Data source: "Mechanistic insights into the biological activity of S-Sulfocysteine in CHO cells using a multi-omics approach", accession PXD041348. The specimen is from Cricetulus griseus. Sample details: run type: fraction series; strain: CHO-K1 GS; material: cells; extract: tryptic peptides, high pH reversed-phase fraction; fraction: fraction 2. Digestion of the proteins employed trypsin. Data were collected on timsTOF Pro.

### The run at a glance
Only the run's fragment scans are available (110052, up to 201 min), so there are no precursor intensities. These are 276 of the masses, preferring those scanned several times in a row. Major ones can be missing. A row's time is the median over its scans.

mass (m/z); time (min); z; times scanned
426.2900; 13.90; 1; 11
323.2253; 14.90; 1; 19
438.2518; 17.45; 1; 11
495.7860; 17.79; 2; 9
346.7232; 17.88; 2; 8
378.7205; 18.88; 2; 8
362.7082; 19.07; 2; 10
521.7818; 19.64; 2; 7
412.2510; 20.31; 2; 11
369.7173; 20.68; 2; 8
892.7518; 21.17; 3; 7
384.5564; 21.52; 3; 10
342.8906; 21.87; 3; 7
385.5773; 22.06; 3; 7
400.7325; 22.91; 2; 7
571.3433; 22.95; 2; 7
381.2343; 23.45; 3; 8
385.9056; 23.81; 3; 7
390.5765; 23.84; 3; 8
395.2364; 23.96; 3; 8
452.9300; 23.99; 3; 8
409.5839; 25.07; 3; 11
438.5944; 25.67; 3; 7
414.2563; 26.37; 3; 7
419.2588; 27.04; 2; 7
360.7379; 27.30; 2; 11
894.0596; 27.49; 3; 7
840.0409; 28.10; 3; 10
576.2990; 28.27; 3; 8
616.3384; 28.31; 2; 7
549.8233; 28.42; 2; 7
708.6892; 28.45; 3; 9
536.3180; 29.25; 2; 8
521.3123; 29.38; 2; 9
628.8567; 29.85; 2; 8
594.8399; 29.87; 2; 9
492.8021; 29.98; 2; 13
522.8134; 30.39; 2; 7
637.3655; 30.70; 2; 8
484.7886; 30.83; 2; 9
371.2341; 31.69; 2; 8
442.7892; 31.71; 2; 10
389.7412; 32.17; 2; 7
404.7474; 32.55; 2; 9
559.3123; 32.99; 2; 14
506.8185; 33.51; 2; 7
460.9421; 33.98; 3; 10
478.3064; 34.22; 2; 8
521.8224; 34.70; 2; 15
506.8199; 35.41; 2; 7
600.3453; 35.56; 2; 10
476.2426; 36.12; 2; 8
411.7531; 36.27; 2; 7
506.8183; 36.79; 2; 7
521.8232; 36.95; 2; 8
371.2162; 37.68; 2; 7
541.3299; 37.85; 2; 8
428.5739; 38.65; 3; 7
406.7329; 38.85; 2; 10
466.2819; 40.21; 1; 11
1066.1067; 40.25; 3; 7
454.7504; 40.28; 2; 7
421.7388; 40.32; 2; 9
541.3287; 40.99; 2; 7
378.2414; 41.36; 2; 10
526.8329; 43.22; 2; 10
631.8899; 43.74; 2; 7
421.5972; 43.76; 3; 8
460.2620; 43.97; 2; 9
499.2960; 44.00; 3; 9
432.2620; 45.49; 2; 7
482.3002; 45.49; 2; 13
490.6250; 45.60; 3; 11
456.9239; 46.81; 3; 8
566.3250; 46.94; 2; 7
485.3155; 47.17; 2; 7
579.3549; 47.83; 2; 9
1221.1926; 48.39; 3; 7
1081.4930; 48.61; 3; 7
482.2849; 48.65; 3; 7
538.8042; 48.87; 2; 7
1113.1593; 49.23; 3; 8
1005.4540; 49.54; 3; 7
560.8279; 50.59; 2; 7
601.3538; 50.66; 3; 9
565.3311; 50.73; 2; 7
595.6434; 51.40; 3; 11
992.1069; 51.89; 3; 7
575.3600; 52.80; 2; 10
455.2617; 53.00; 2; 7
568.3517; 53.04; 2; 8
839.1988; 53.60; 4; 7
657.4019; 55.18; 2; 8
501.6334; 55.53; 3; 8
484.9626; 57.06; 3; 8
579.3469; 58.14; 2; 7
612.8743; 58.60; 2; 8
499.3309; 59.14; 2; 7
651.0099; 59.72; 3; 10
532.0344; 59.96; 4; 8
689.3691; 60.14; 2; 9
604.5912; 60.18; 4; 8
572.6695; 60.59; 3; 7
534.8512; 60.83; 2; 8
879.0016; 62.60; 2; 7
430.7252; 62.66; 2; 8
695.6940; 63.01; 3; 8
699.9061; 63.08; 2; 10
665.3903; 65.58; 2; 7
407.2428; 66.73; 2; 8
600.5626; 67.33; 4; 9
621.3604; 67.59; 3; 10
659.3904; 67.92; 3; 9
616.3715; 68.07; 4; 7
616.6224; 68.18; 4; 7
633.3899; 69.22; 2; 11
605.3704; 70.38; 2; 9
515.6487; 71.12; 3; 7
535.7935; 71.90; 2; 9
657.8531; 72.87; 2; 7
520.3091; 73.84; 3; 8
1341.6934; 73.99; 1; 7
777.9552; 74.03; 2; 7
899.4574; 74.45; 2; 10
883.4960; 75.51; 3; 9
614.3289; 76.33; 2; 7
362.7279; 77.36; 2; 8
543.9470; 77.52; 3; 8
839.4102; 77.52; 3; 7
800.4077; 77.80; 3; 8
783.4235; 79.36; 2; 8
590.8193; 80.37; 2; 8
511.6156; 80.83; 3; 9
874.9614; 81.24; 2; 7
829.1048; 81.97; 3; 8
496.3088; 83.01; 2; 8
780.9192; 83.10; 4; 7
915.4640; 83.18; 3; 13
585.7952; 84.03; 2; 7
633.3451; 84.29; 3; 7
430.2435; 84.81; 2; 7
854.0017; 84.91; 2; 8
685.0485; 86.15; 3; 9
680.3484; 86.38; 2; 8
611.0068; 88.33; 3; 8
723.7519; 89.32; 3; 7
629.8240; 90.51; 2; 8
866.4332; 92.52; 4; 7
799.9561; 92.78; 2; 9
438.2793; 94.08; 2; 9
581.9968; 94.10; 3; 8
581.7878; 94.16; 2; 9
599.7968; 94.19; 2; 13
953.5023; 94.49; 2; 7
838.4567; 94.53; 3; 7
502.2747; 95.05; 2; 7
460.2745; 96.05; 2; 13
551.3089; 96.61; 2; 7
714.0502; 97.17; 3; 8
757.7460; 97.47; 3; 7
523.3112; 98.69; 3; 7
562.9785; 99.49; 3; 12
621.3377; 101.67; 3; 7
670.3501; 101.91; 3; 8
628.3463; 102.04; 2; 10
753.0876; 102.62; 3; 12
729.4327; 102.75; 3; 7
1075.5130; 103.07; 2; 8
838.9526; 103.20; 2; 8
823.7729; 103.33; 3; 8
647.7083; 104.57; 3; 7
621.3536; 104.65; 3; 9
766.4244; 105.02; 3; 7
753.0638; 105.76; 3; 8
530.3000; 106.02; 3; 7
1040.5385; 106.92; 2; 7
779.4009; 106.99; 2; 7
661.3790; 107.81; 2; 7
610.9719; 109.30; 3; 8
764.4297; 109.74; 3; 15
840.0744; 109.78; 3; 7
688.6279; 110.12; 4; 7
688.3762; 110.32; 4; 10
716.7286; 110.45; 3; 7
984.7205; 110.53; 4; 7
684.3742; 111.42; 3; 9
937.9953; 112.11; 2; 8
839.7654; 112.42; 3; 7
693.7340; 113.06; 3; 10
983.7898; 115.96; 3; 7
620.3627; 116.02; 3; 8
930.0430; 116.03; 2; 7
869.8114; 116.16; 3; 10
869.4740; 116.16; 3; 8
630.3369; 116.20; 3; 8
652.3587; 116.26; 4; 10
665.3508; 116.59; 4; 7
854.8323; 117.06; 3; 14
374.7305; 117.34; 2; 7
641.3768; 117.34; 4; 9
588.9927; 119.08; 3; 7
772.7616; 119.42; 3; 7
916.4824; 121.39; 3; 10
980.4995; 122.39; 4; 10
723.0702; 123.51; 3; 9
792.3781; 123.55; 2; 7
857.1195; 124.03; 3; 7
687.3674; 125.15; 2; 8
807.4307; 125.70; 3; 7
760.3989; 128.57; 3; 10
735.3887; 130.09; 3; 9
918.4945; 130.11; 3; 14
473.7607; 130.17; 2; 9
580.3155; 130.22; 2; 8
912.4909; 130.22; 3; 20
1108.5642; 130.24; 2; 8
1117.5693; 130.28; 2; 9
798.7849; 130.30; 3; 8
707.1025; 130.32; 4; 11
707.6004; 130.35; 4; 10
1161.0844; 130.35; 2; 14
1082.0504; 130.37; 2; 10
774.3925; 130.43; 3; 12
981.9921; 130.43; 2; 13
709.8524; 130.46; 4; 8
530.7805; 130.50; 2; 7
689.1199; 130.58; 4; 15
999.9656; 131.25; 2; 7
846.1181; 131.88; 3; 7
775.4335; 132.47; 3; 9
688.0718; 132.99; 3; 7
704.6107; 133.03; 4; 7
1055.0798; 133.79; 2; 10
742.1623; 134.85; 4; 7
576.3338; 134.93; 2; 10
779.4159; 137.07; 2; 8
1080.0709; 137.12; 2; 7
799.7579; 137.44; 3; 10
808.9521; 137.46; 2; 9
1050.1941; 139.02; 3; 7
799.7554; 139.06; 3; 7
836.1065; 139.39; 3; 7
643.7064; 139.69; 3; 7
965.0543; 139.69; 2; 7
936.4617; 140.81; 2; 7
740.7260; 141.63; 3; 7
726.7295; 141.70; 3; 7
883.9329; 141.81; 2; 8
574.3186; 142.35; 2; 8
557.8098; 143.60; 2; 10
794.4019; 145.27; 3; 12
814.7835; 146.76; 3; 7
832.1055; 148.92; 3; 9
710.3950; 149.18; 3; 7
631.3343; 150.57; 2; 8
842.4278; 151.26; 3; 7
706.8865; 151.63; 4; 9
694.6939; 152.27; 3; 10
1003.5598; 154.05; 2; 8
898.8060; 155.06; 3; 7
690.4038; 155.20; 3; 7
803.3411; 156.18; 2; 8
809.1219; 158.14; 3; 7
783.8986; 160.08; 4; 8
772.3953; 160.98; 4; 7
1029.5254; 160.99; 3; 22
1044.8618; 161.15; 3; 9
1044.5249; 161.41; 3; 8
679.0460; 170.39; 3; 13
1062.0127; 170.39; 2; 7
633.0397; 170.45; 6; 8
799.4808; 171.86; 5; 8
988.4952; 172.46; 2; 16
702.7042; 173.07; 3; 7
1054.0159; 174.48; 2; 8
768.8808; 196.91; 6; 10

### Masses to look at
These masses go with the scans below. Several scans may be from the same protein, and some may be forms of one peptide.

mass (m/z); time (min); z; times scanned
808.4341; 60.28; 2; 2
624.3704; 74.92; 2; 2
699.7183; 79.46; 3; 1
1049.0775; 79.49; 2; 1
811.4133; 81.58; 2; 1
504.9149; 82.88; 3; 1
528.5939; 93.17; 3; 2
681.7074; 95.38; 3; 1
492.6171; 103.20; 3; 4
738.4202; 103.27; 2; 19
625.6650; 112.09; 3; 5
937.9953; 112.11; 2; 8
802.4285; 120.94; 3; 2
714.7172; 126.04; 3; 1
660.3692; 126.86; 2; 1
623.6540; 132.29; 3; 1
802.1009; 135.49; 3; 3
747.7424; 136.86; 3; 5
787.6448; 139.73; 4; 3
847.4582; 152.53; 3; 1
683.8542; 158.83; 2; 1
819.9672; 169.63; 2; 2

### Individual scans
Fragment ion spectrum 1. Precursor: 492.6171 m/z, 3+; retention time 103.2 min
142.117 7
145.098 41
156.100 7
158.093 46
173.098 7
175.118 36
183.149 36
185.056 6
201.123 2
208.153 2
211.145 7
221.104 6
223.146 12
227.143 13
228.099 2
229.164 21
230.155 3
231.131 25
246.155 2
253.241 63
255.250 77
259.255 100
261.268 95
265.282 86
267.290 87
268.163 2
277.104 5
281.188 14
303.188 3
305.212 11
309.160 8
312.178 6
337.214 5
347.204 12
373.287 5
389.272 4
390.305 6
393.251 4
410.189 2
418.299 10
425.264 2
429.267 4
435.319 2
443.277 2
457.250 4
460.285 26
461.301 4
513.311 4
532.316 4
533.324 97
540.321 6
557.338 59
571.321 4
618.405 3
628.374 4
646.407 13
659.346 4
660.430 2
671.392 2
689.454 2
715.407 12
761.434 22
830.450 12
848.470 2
Peak labels: {"y1-NH3": 158.093, "y1": 175.118, "y2": 246.155, "tag ion": 305.212, "y3": 347.204, "a1": 390.305, "b1": 418.299, "y4": 460.285, "b2": 533.324, "y5": 557.338, "a3": 618.405, "y6": 628.374, "b3": 646.407, "y7": 715.407, "b4": 761.434, "b5": 848.470}
ID: [TMTpro]-LDIDSAPITAR
Estimated confidence: very strong
From: Pyruvate kinase (H671_4g13041, A0A098KXC0)

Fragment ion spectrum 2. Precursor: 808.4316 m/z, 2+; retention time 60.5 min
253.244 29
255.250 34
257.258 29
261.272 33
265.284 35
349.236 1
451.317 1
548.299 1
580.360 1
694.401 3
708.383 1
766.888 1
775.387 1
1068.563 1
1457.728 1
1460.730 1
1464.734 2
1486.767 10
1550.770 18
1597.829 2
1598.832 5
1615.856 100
Peak labels: {"y1": 451.317, "b2": 548.299, "y2": 580.360, "y3": 694.401, "y6": 1068.563, "prec": 1615.856}
ID: [TMTpro]-QDC[Carbamidomethyl]TLNEK[TMTpro]
Estimated confidence: strong
From: Phytanoyl-CoA dioxygenase, peroxisomal (Phyh, G3GVQ7)

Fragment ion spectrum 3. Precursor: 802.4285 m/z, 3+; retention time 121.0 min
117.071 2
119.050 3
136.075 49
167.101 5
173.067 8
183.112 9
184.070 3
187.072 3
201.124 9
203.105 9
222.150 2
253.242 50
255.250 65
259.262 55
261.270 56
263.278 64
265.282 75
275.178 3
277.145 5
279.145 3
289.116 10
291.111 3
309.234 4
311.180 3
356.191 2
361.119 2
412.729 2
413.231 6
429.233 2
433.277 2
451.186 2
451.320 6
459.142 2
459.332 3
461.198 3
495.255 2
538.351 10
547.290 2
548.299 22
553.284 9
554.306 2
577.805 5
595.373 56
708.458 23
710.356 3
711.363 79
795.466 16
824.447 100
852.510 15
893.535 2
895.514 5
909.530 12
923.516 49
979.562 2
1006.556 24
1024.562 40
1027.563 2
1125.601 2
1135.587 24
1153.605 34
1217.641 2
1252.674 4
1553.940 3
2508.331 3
Peak labels: {"Y immonium": 136.075, "VT-H2O internal": 183.112, "AD internal": 187.072, "VT internal": 201.124, "VTEV internal": 429.233, "b2": 433.277, "y1": 451.320, "y2": 538.351, "b3": 548.299, "y3": 595.373, "y4": 708.458, "b4": 711.363, "b5": 824.447, "y6": 852.510, "a6": 895.514, "y7": 909.530, "b6": 923.516, "b7-H2O": 1006.556, "b7": 1024.562, "b8-H2O": 1135.587, "b8": 1153.605, "b9": 1252.674}
ID: [TMTpro]-GADYLVTEVENGGSLGSK[TMTpro] picked at isotope +1
Estimated confidence: moderate
From: Pyruvate kinase (H671_4g13041, A0A098KXC0), if the peptide is right

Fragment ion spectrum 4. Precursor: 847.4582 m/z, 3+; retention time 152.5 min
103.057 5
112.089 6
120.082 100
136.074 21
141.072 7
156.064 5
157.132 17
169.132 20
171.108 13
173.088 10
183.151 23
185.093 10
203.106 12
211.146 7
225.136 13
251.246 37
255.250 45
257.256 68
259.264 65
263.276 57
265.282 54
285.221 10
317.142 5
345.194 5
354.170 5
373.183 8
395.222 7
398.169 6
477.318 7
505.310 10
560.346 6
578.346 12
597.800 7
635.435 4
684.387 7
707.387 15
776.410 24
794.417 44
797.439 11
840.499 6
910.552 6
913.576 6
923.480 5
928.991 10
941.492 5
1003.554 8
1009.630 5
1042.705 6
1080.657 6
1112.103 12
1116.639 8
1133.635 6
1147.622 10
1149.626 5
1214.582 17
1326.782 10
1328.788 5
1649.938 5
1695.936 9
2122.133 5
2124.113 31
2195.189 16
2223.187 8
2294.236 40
Peak labels: {"F immonium": 120.082, "Y immonium": 136.074, "b3-H2O": 560.346, "b3": 578.346, "y7": 684.387, "b4": 707.387, "b5-H2O": 776.410, "b5": 794.417, "y8": 840.499, "b6-H2O": 923.480, "b14++": 928.991, "b6": 941.492, "y9": 1003.554, "b18++": 1112.103, "y10": 1116.639, "b19++": 1147.622, "b9": 1214.582, "y12": 1326.782, "b17": 2124.113, "a18": 2195.189, "b18": 2223.187, "b19": 2294.236}
ID: [TMTpro]-TATESFASDPILYRPVAVALD
Estimated confidence: very strong
From: Pyruvate kinase (H671_4g13041, A0A098KXC0)

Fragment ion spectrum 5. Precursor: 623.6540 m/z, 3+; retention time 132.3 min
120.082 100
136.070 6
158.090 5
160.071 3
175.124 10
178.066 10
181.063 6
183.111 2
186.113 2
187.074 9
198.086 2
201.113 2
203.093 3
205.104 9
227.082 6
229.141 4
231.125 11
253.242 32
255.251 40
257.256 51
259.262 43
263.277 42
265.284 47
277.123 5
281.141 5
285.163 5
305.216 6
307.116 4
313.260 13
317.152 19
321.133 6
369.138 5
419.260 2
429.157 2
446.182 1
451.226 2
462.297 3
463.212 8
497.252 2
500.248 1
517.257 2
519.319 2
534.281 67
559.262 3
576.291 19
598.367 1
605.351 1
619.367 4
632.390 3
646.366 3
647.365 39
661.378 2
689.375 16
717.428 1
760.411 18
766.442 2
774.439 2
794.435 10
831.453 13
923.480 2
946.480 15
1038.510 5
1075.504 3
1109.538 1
Peak labels: {"F immonium": 120.082, "y1-NH3": 158.090, "tag ion": 305.216, "b1": 419.260, "y3-NH3": 446.182, "y3": 463.212, "b2-NH3": 517.257, "b2": 534.281, "y4-NH3": 559.262, "y4": 576.291, "a3": 619.367, "b3": 647.365, "y5": 689.375, "y6": 760.411, "a4": 766.442, "b4": 794.435, "y7": 831.453, "b5": 923.480, "y8": 946.480, "b6": 1038.510, "y9": 1075.504, "b7": 1109.538}
ID: [TMTpro]-NDIFEDAAILC[Carbamidomethyl]QR
Estimated confidence: very strong
From: Exocyst complex component 5 (Exoc5, A0A8C2LI24)

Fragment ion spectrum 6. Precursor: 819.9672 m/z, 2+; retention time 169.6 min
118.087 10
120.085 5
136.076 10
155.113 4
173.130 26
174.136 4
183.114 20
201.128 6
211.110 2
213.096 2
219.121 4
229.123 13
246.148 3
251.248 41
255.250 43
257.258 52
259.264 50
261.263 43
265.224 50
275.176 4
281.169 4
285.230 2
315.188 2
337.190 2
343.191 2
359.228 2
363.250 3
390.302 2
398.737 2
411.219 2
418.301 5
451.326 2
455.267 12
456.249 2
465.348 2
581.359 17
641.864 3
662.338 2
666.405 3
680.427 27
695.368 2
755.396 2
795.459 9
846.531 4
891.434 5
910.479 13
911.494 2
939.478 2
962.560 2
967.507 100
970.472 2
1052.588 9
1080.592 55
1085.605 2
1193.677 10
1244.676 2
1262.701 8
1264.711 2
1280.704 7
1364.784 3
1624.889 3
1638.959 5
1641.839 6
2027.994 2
Peak labels: {"y1": 118.087, "Y immonium": 136.076, "y2": 246.148, "y3": 359.228, "a1": 390.302, "b1": 418.301, "b2": 581.359, "b3": 680.427, "b4": 795.459, "b5": 910.479, "b6": 967.507, "b7": 1080.592, "b8": 1193.677, "b9-H2O": 1262.701, "b9": 1280.704}
ID: [TMTpro]-IYVDDGLISLQV
Estimated confidence: very strong
From: Pyruvate kinase (H671_4g13041, A0A098KXC0)

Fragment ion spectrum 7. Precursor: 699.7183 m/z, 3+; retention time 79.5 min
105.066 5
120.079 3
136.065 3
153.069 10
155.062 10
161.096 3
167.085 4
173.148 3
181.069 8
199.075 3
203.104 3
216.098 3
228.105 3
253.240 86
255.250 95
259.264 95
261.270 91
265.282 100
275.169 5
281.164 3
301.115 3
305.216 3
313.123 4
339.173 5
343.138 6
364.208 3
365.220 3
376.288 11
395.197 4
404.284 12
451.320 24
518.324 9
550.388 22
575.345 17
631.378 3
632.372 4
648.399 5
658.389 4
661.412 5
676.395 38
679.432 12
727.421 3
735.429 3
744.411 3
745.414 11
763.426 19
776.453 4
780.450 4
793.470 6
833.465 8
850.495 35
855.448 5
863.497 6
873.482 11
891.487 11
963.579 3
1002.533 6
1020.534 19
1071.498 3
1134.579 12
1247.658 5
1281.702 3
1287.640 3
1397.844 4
Peak labels: {"GNE internal": 301.115, "tag ion": 305.216, "a1": 376.288, "b1": 404.284, "y1": 451.320, "b2": 518.324, "y2": 550.388, "b3": 575.345, "a4": 648.399, "b4-H2O": 658.389, "b4": 676.395, "y3": 679.432, "a5": 735.429, "b5-H2O": 745.414, "b5": 763.426, "y4-NH3": 776.453, "y4": 793.470, "y5-NH3": 833.465, "y5": 850.495, "b6-H2O": 873.482, "b6": 891.487, "y6": 963.579, "b7": 1020.534, "b8": 1134.579, "b9": 1247.658, "b10-NH3": 1287.640}
ID: [TMTpro]-VNGTSQENIGNEVK[TMTpro]
Estimated confidence: very strong
From: Phytanoyl-CoA dioxygenase, peroxisomal (Phyh, G3GVQ7)

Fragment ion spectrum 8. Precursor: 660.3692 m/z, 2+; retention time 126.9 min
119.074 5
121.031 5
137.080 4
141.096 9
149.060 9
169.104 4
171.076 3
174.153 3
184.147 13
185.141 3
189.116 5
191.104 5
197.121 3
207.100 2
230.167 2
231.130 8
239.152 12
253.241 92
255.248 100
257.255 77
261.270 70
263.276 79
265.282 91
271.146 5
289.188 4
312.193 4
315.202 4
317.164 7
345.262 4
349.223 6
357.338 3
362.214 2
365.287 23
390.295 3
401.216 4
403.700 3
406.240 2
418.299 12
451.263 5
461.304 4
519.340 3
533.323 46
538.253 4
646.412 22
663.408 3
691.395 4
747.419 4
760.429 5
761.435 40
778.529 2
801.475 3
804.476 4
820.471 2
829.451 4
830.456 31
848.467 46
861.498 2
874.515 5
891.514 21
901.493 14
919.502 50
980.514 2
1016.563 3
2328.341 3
Relative to scan 1, the neutral mass is about 156.11 Da lighter. The peaks in common include scan 1's b1, b2, b3, b4 and b5. Shifted by that mass: scan 1's y3 to 191.104 (y2 here).
Peak labels: {"y2": 191.104, "PIT internal": 312.193, "b1": 418.299, "b2": 533.323, "b3": 646.412, "b4": 761.435, "a5": 820.471, "b5-H2O": 830.456, "b5": 848.467, "a6": 891.514, "b6-H2O": 901.493, "b6": 919.502, "b7": 1016.563}
ID: [TMTpro]-LDIDSAPITA
Estimated confidence: very strong
From: Pyruvate kinase (H671_4g13041, A0A098KXC0)

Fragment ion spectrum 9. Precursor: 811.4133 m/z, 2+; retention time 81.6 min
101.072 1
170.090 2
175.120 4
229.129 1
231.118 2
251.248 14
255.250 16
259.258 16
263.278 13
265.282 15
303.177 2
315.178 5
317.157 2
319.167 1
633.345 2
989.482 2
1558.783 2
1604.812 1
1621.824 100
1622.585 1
Peak labels: {"Q immonium": 101.072, "y1": 175.120, "y2-NH3": 229.129, "y3": 303.177, "b4": 633.345, "y9": 989.482, "prec": 1621.824}
ID: [TMTpro]-AAADGSLQWDGAR
Estimated confidence: strong
From: Putative UPF0420 protein C16orf58 like protein (Rusf1, A0A061IGM1)

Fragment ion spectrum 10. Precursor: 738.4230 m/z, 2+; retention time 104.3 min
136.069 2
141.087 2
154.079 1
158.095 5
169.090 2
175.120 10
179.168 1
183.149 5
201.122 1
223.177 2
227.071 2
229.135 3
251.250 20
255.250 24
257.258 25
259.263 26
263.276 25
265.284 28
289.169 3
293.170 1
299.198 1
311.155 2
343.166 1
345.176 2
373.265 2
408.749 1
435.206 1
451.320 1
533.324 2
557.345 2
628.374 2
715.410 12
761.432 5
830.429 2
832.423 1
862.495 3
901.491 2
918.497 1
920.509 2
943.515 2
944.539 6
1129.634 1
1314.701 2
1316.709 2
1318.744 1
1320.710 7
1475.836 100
The same neutral mass as scan 1, in a different charge state. Recurring here: scan 1's b2, b4, y1, y5, y6 and y7.
Peak labels: {"y1-NH3": 158.095, "y1": 175.120, "b2": 533.324, "y5": 557.345, "y6": 628.374, "y7": 715.410, "b4": 761.432, "y8": 830.429, "b6-H2O": 901.491, "y9": 943.515, "b8": 1129.634, "prec": 1475.836}
ID: [TMTpro]-LDIDSAPITAR
Estimated confidence: strong
From: Pyruvate kinase (H671_4g13041, A0A098KXC0)

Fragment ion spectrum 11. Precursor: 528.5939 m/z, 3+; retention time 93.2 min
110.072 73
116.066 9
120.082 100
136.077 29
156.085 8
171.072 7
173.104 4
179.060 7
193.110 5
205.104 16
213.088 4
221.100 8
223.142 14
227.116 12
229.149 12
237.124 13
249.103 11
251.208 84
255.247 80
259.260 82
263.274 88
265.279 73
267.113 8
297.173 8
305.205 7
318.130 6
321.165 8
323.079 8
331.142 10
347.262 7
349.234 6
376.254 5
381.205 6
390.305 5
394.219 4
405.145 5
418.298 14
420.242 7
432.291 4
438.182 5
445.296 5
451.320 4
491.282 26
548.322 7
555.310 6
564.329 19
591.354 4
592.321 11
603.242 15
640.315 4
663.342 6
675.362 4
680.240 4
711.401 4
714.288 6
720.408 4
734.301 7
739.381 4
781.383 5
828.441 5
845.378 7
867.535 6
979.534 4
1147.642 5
Peak labels: no ion series assigned
ID: not identified

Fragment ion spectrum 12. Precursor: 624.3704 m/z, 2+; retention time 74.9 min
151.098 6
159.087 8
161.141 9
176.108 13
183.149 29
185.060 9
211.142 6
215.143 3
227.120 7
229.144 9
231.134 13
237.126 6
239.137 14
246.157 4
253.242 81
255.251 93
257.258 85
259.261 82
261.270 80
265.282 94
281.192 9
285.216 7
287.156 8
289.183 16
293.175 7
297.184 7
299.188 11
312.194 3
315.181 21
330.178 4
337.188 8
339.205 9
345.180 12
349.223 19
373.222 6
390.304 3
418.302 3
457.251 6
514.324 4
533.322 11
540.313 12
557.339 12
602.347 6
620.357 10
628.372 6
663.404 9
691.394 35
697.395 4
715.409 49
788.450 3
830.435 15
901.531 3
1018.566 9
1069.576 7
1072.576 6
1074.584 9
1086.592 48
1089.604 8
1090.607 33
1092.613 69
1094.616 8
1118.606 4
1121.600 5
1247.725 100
Compared with scan 1, the neutral mass is about 228.10 Da lighter. The peaks in common include that scan's b1, b2, y2, y5, y6 and y7. Shifted by that mass: that scan's b5 to 620.357 (b3 here).
Peak labels: {"y2": 246.157, "y3-NH3": 330.178, "a1": 390.304, "b1": 418.302, "b2": 533.322, "y5-NH3": 540.313, "y5": 557.339, "b3-H2O": 602.347, "b3": 620.357, "y6": 628.372, "a4": 663.404, "b4": 691.394, "y7-H2O": 697.395, "y7": 715.409, "b5": 788.450, "y8": 830.435, "b6": 901.531, "prec": 1247.725}
ID: [TMTpro]-IDSAPITAR
Estimated confidence: strong
From: Pyruvate kinase (H671_4g13041, A0A098KXC0)

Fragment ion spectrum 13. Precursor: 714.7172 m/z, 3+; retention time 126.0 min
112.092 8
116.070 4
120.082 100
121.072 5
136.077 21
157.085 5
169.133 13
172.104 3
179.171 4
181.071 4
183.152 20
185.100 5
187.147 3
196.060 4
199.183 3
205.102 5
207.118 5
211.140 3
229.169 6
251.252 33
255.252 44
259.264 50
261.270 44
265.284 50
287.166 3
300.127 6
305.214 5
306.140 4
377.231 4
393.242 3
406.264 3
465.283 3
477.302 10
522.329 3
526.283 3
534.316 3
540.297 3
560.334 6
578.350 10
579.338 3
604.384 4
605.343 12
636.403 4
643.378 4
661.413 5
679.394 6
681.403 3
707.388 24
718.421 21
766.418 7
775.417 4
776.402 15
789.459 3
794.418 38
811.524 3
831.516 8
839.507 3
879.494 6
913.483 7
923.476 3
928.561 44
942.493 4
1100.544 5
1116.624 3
Relative to scan 4, this peptide measures about 398.22 Da lighter. The peaks in common include scan 4's b3, b4 and b5. Moved by the same mass: scan 4's y9 to 605.343 (y5 here), y10 to 718.421 (y6 here), y12 to 928.561 (y8 here).
Peak labels: {"F immonium": 120.082, "Y immonium": 136.077, "tag ion": 305.214, "b1": 406.264, "b2": 477.302, "b3-H2O": 560.334, "b3": 578.350, "y5": 605.343, "a4": 679.394, "b4": 707.388, "y6": 718.421, "b5-H2O": 776.402, "b5": 794.418, "y7": 831.516, "b6-H2O": 923.476, "y8": 928.561}
ID: [TMTpro]-TATESFASDPILYRPVA
Estimated confidence: very strong
From: Pyruvate kinase (H671_4g13041, A0A098KXC0)

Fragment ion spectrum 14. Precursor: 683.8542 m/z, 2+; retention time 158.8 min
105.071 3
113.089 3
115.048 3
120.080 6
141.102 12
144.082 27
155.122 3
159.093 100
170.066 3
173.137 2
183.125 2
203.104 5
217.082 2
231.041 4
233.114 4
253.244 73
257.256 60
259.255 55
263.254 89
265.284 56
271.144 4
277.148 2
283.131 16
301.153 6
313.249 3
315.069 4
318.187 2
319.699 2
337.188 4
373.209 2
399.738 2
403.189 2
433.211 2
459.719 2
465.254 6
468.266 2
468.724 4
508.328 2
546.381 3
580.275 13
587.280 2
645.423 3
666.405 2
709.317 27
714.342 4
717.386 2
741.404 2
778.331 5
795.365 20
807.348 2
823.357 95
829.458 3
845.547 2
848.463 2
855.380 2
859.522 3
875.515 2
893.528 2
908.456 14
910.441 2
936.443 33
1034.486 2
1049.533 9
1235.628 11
Peak labels: {"W immonium": 159.093, "y2": 318.187, "b1": 465.254, "b2": 580.275, "b3": 709.317, "a4": 795.365, "b4": 823.357, "a5": 908.456, "b5": 936.443, "b6": 1049.533, "b7": 1235.628}
ID: [TMTpro]-C[Carbamidomethyl]DENILWL
Estimated confidence: very strong
From: Pyruvate kinase (H671_4g13041, A0A098KXC0)

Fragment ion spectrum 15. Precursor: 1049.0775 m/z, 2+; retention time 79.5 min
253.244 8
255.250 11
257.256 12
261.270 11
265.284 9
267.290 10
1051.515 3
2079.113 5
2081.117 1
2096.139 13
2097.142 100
Peak labels: {"prec": 2097.142}
ID: [TMTpro]-VNGTSQENIGNEVK[TMTpro]
Estimated confidence: weak
From: Phytanoyl-CoA dioxygenase, peroxisomal (Phyh, G3GVQ7), if the peptide is right

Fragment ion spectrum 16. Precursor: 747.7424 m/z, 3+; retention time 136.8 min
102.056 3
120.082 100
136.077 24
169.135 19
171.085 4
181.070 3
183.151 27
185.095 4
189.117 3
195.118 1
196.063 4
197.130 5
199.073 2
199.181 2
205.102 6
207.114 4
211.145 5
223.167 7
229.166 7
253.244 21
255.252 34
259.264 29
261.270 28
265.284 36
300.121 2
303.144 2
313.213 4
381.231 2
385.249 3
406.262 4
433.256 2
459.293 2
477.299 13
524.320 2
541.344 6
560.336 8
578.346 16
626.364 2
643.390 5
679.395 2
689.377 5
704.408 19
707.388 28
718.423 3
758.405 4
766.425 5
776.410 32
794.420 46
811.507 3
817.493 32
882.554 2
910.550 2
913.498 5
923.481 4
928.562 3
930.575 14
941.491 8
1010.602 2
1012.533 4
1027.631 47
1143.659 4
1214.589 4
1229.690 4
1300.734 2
Relative to scan 13, this peptide measures about 99.08 Da heavier. Shared peaks include that scan's b1, b2, b3, b4 and b5. Moved by the same mass: that scan's y5 to 704.408 (y6 here), y6 to 817.493 (y7 here), y7 to 930.575 (y8 here), y8 to 1027.631 (y9 here).
Peak labels: {"E immonium": 102.056, "F immonium": 120.082, "Y immonium": 136.077, "PV-CO internal": 169.135, "PI-CO internal": 183.151, "PV internal": 197.130, "PI internal": 211.145, "SDP internal": 300.121, "y4": 385.249, "b1": 406.262, "LYR internal": 433.256, "b2-H2O": 459.293, "b2": 477.299, "y5-NH3": 524.320, "y5": 541.344, "b3-H2O": 560.336, "b3": 578.346, "PILYR internal": 643.390, "a4": 679.395, "b4-H2O": 689.377, "y6": 704.408, "b4": 707.388, "a5": 766.425, "b5-H2O": 776.410, "b5": 794.420, "y7": 817.493, "a6": 913.498, "b6-H2O": 923.481, "y8": 930.575, "b6": 941.491, "y9-NH3": 1010.602, "b7": 1012.533, "y9": 1027.631, "b9": 1214.589, "y11": 1229.690, "y12": 1300.734}
ID: [TMTpro]-TATESFASDPILYRPVAV
Estimated confidence: very strong
From: Pyruvate kinase (H671_4g13041, A0A098KXC0)

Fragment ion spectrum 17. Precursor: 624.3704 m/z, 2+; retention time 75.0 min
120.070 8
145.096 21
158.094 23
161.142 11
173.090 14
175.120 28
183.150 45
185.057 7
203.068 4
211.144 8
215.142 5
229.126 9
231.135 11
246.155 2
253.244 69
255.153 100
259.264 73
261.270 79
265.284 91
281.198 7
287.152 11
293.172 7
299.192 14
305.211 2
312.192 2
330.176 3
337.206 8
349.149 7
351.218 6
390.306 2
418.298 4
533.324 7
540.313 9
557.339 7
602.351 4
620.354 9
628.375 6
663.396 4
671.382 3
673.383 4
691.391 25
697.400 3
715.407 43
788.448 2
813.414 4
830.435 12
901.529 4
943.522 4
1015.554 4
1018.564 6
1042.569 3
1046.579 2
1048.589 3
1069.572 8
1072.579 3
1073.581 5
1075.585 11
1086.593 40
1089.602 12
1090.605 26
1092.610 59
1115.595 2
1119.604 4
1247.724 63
Same precursor as scan 12 and at about the same time. Shared peaks include scan 12's b4, b5, b6, y2, y5, y6, y7 and y8.
Peak labels: {"y1-NH3": 158.094, "y1": 175.120, "y2-NH3": 229.126, "y2": 246.155, "tag ion": 305.211, "y3-NH3": 330.176, "a1": 390.306, "b1": 418.298, "b2": 533.324, "y5-NH3": 540.313, "y5": 557.339, "b3-H2O": 602.351, "b3": 620.354, "y6": 628.375, "a4": 663.396, "b4-H2O": 673.383, "b4": 691.391, "y7-H2O": 697.400, "y7": 715.407, "b5": 788.448, "y8-NH3": 813.414, "y8": 830.435, "b6": 901.529, "prec": 1247.724}
ID: [TMTpro]-IDSAPITAR
Estimated confidence: very strong
From: Pyruvate kinase (H671_4g13041, A0A098KXC0)

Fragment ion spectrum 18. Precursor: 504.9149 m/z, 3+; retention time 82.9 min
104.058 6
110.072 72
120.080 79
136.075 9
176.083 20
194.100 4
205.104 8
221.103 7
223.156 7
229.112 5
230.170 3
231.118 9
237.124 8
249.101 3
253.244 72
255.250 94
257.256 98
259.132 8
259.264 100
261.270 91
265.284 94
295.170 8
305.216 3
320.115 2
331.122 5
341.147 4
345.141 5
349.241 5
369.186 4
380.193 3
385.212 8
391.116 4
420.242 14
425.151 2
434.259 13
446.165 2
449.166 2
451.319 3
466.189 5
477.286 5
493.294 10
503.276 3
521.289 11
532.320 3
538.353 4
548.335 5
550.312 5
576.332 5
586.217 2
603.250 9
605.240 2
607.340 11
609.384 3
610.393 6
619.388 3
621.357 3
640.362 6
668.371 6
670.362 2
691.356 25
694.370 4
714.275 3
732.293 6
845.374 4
Peak labels: {"H immonium": 110.072, "F immonium": 120.080, "tag ion": 305.216, "LEH internal": 380.193, "b1": 420.242, "y3-NH3": 449.166, "y3": 466.189, "a2": 493.294, "b2-H2O": 503.276, "b2": 521.289, "y4-NH3": 586.217, "y4": 603.250, "a3": 640.362, "y5-H2O": 714.275, "y5": 732.293, "y6": 845.374}
ID: [TMTpro]-DTFLEHMC[Carbamidomethyl]R
Estimated confidence: moderate
From: Pyruvate kinase (H671_4g13041, A0A098KXC0), if the peptide is right

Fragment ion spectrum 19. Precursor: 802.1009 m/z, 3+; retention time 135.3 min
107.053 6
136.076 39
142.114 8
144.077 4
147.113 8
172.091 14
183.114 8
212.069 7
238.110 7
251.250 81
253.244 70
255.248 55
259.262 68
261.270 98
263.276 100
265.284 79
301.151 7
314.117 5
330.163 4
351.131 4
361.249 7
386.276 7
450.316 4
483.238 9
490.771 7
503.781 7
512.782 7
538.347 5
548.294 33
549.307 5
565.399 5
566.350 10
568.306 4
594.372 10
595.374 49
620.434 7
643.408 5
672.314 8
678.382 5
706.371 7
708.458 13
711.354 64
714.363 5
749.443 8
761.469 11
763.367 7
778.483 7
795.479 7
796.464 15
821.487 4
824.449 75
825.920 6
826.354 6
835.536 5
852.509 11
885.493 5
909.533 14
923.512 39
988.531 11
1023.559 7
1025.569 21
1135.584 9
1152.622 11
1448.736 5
Peak labels: {"Y immonium": 136.076, "VTE internal": 330.163, "y8-NH3++": 503.781, "y2": 538.347, "b3": 548.294, "y9-NH3++": 568.306, "y3": 595.374, "y4": 708.458, "b4": 711.354, "y5": 795.479, "b5": 824.449, "y6": 852.509, "y7": 909.533, "b6": 923.512, "y8": 1023.559, "b8-H2O": 1135.584, "y9": 1152.622}
ID: [TMTpro]-GADYLVTEVENGGSLGSK[TMTpro]
Estimated confidence: very strong
From: Pyruvate kinase (H671_4g13041, A0A098KXC0)

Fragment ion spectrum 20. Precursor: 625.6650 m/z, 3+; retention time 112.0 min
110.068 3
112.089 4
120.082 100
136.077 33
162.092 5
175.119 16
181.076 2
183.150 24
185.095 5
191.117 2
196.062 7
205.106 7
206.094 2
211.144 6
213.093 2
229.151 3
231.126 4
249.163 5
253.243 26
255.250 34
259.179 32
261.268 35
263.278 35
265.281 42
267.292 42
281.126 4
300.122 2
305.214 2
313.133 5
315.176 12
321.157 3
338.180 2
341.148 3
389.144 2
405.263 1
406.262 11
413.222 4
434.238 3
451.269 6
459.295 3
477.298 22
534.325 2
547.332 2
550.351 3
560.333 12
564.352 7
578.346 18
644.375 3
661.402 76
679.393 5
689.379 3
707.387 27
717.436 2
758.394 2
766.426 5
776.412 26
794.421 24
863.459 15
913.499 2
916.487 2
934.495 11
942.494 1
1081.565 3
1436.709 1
Against scan 13, this peptide measures about 267.16 Da lighter. Shared peaks include scan 13's b1, b2, b3, b4 and b5. Moved by the same mass: scan 13's y5 to 338.180 (y2 here), y6 to 451.269 (y3 here), y7 to 564.352 (y4 here), y8 to 661.402 (y5 here).
Peak labels: {"F immonium": 120.082, "Y immonium": 136.077, "y1": 175.119, "PI-CO internal": 183.150, "PI internal": 211.144, "tag ion": 305.214, "y2-NH3": 321.157, "y2": 338.180, "b1": 406.262, "y3-NH3": 434.238, "y3": 451.269, "b2": 477.298, "a3": 550.351, "b3-H2O": 560.333, "y4": 564.352, "b3": 578.346, "y5-NH3": 644.375, "y5": 661.402, "a4": 679.393, "b4-H2O": 689.379, "b4": 707.387, "a5": 766.426, "b5-H2O": 776.412, "b5": 794.421, "y7": 863.459, "y8-H2O": 916.487, "y8": 934.495, "y9": 1081.565}
ID: [TMTpro]-TATESFASDPILYR
Estimated confidence: very strong
From: Pyruvate kinase (H671_4g13041, A0A098KXC0)

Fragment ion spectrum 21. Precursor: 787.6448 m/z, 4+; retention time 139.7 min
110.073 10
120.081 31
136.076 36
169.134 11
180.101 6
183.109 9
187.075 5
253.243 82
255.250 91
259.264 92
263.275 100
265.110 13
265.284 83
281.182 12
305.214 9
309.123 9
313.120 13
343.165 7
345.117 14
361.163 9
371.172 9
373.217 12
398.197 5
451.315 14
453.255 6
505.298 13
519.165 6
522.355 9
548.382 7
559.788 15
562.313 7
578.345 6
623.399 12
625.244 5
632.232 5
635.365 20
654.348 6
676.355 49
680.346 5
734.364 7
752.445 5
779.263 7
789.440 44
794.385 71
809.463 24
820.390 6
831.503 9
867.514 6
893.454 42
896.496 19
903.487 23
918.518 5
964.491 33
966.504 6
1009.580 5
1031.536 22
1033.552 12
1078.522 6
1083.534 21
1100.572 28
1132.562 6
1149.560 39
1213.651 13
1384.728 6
Peak labels: {"tag ion": 305.214, "y1": 451.315, "b2": 505.298, "y2": 522.355, "a3": 578.345, "y3": 623.399, "y4": 752.445, "y5": 809.463, "y13-NH3++": 820.390, "y6": 896.496, "y7": 1009.580}
ID: [TMTpro]-AETSDVAN[Deamidated]AVLDGADC[Carbamidomethyl]IMLSGETAK[TMTpro]
Estimated confidence: strong
Close rivals: [TMTpro]-AETSDVANAVLDGADC[Carbamidomethyl]IMLSGETAK[TMTpro] picked at isotope +1 [very weak]
From: a variant or close relative of Pyruvate kinase (H671_4g13041, A0A098KXC0)

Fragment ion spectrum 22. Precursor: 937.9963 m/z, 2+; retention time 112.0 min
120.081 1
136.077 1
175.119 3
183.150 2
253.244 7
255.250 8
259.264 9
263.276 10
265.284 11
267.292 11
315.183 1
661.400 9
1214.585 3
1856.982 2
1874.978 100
Against scan 16, the neutral mass is about 366.23 Da lighter. Recurring here: scan 16's b9. Shifted by that mass: scan 16's y5 to 175.119 (y1 here), y9 to 661.400 (y5 here).
Peak labels: {"F immonium": 120.081, "Y immonium": 136.077, "y1": 175.119, "y5": 661.400, "b9": 1214.585, "prec": 1874.978}
ID: [TMTpro]-TATESFASDPILYR
Estimated confidence: weak
From: Pyruvate kinase (H671_4g13041, A0A098KXC0), if the peptide is right

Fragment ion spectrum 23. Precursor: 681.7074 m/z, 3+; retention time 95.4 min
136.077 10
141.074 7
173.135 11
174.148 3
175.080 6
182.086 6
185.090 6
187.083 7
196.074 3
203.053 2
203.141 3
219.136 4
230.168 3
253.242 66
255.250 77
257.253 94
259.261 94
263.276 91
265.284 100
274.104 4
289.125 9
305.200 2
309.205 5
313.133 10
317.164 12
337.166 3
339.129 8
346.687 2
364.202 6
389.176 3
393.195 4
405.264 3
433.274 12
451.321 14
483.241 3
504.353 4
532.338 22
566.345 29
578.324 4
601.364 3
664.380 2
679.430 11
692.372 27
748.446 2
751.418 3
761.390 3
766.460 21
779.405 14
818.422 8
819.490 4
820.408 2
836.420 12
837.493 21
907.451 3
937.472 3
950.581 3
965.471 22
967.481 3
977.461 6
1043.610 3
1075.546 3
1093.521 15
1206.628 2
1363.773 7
Peak labels: {"SGE internal": 274.104, "b1": 433.274, "y1": 451.321, "a2": 504.353, "b2": 532.338, "y2": 566.345, "a3": 664.380, "y3": 679.430, "b3": 692.372, "y4-H2O": 748.446, "b4-H2O": 761.390, "y4": 766.460, "b4": 779.405, "b5-H2O": 818.422, "y5-H2O": 819.490, "b5": 836.420, "y5": 837.493, "a6": 937.472, "y6": 950.581, "b6": 965.471, "b7": 1093.521, "b8": 1206.628}
ID: [TMTpro]-QVC[Carbamidomethyl]SGEQLASLDK[TMTpro]
Estimated confidence: very strong
From: Exocyst complex component 5 (Exoc5, A0A8C2LI24)

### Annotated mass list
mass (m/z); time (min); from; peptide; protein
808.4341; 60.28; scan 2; [TMTpro]-QDC[Carbamidomethyl]TLNEK[TMTpro]; Phyh
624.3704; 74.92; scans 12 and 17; [TMTpro]-IDSAPITAR; Pyruvate kinase (A0A098KXC0)
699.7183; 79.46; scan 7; [TMTpro]-VNGTSQENIGNEVK[TMTpro]; Phyh
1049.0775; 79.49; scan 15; [TMTpro]-VNGTSQENIGNEVK[TMTpro] (uncertain); Phyh, if the peptide is right
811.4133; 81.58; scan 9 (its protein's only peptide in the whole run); [TMTpro]-AAADGSLQWDGAR; Rusf1 (rests on one peptide)
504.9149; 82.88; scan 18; [TMTpro]-DTFLEHMC[Carbamidomethyl]R (uncertain); Pyruvate kinase (A0A098KXC0), if the peptide is right
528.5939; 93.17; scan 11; unassigned; -
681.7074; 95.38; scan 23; [TMTpro]-QVC[Carbamidomethyl]SGEQLASLDK[TMTpro]; Exoc5
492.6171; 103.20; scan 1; [TMTpro]-LDIDSAPITAR; Pyruvate kinase (A0A098KXC0)
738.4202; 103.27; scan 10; [TMTpro]-LDIDSAPITAR; Pyruvate kinase (A0A098KXC0)
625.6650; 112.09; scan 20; [TMTpro]-TATESFASDPILYR; Pyruvate kinase (A0A098KXC0)
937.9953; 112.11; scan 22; [TMTpro]-TATESFASDPILYR (uncertain); Pyruvate kinase (A0A098KXC0), if the peptide is right
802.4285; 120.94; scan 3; [TMTpro]-GADYLVTEVENGGSLGSK[TMTpro] picked at isotope +1 (uncertain); Pyruvate kinase (A0A098KXC0), if the peptide is right
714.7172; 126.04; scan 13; [TMTpro]-TATESFASDPILYRPVA; Pyruvate kinase (A0A098KXC0)
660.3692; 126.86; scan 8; [TMTpro]-LDIDSAPITA; Pyruvate kinase (A0A098KXC0)
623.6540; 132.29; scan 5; [TMTpro]-NDIFEDAAILC[Carbamidomethyl]QR; Exoc5
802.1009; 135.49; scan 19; [TMTpro]-GADYLVTEVENGGSLGSK[TMTpro]; Pyruvate kinase (A0A098KXC0)
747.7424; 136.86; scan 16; [TMTpro]-TATESFASDPILYRPVAV; Pyruvate kinase (A0A098KXC0)
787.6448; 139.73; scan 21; [TMTpro]-AETSDVAN[Deamidated]AVLDGADC[Carbamidomethyl]IMLSGETAK[TMTpro]; a variant or close relative of Pyruvate kinase (A0A098KXC0)
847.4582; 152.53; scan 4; [TMTpro]-TATESFASDPILYRPVAVALD; Pyruvate kinase (A0A098KXC0)
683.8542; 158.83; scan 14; [TMTpro]-C[Carbamidomethyl]DENILWL; Pyruvate kinase (A0A098KXC0)
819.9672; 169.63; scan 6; [TMTpro]-IYVDDGLISLQV; Pyruvate kinase (A0A098KXC0)

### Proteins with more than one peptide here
- Scans 1, 4, 6, 8, 10, 12, 13, 14, 16, 17, 19, 20 and 21: 11 peptides of Pyruvate kinase (H671_4g13041, A0A098KXC0) or of its close relatives. Scans 3, 18 and 22 may belong here too.
- Scans 2 and 7: 2 peptides of Phytanoyl-CoA dioxygenase, peroxisomal (Phyh, G3GVQ7). These scans cover residues 109-116 and 292-305 of its 338 residues. Scan 15 may belong here too.
- Scans 5 and 23: 2 peptides of Exocyst complex component 5 (Exoc5, A0A8C2LI24). These scans cover residues 244-256 and 673-685 of its 708 residues.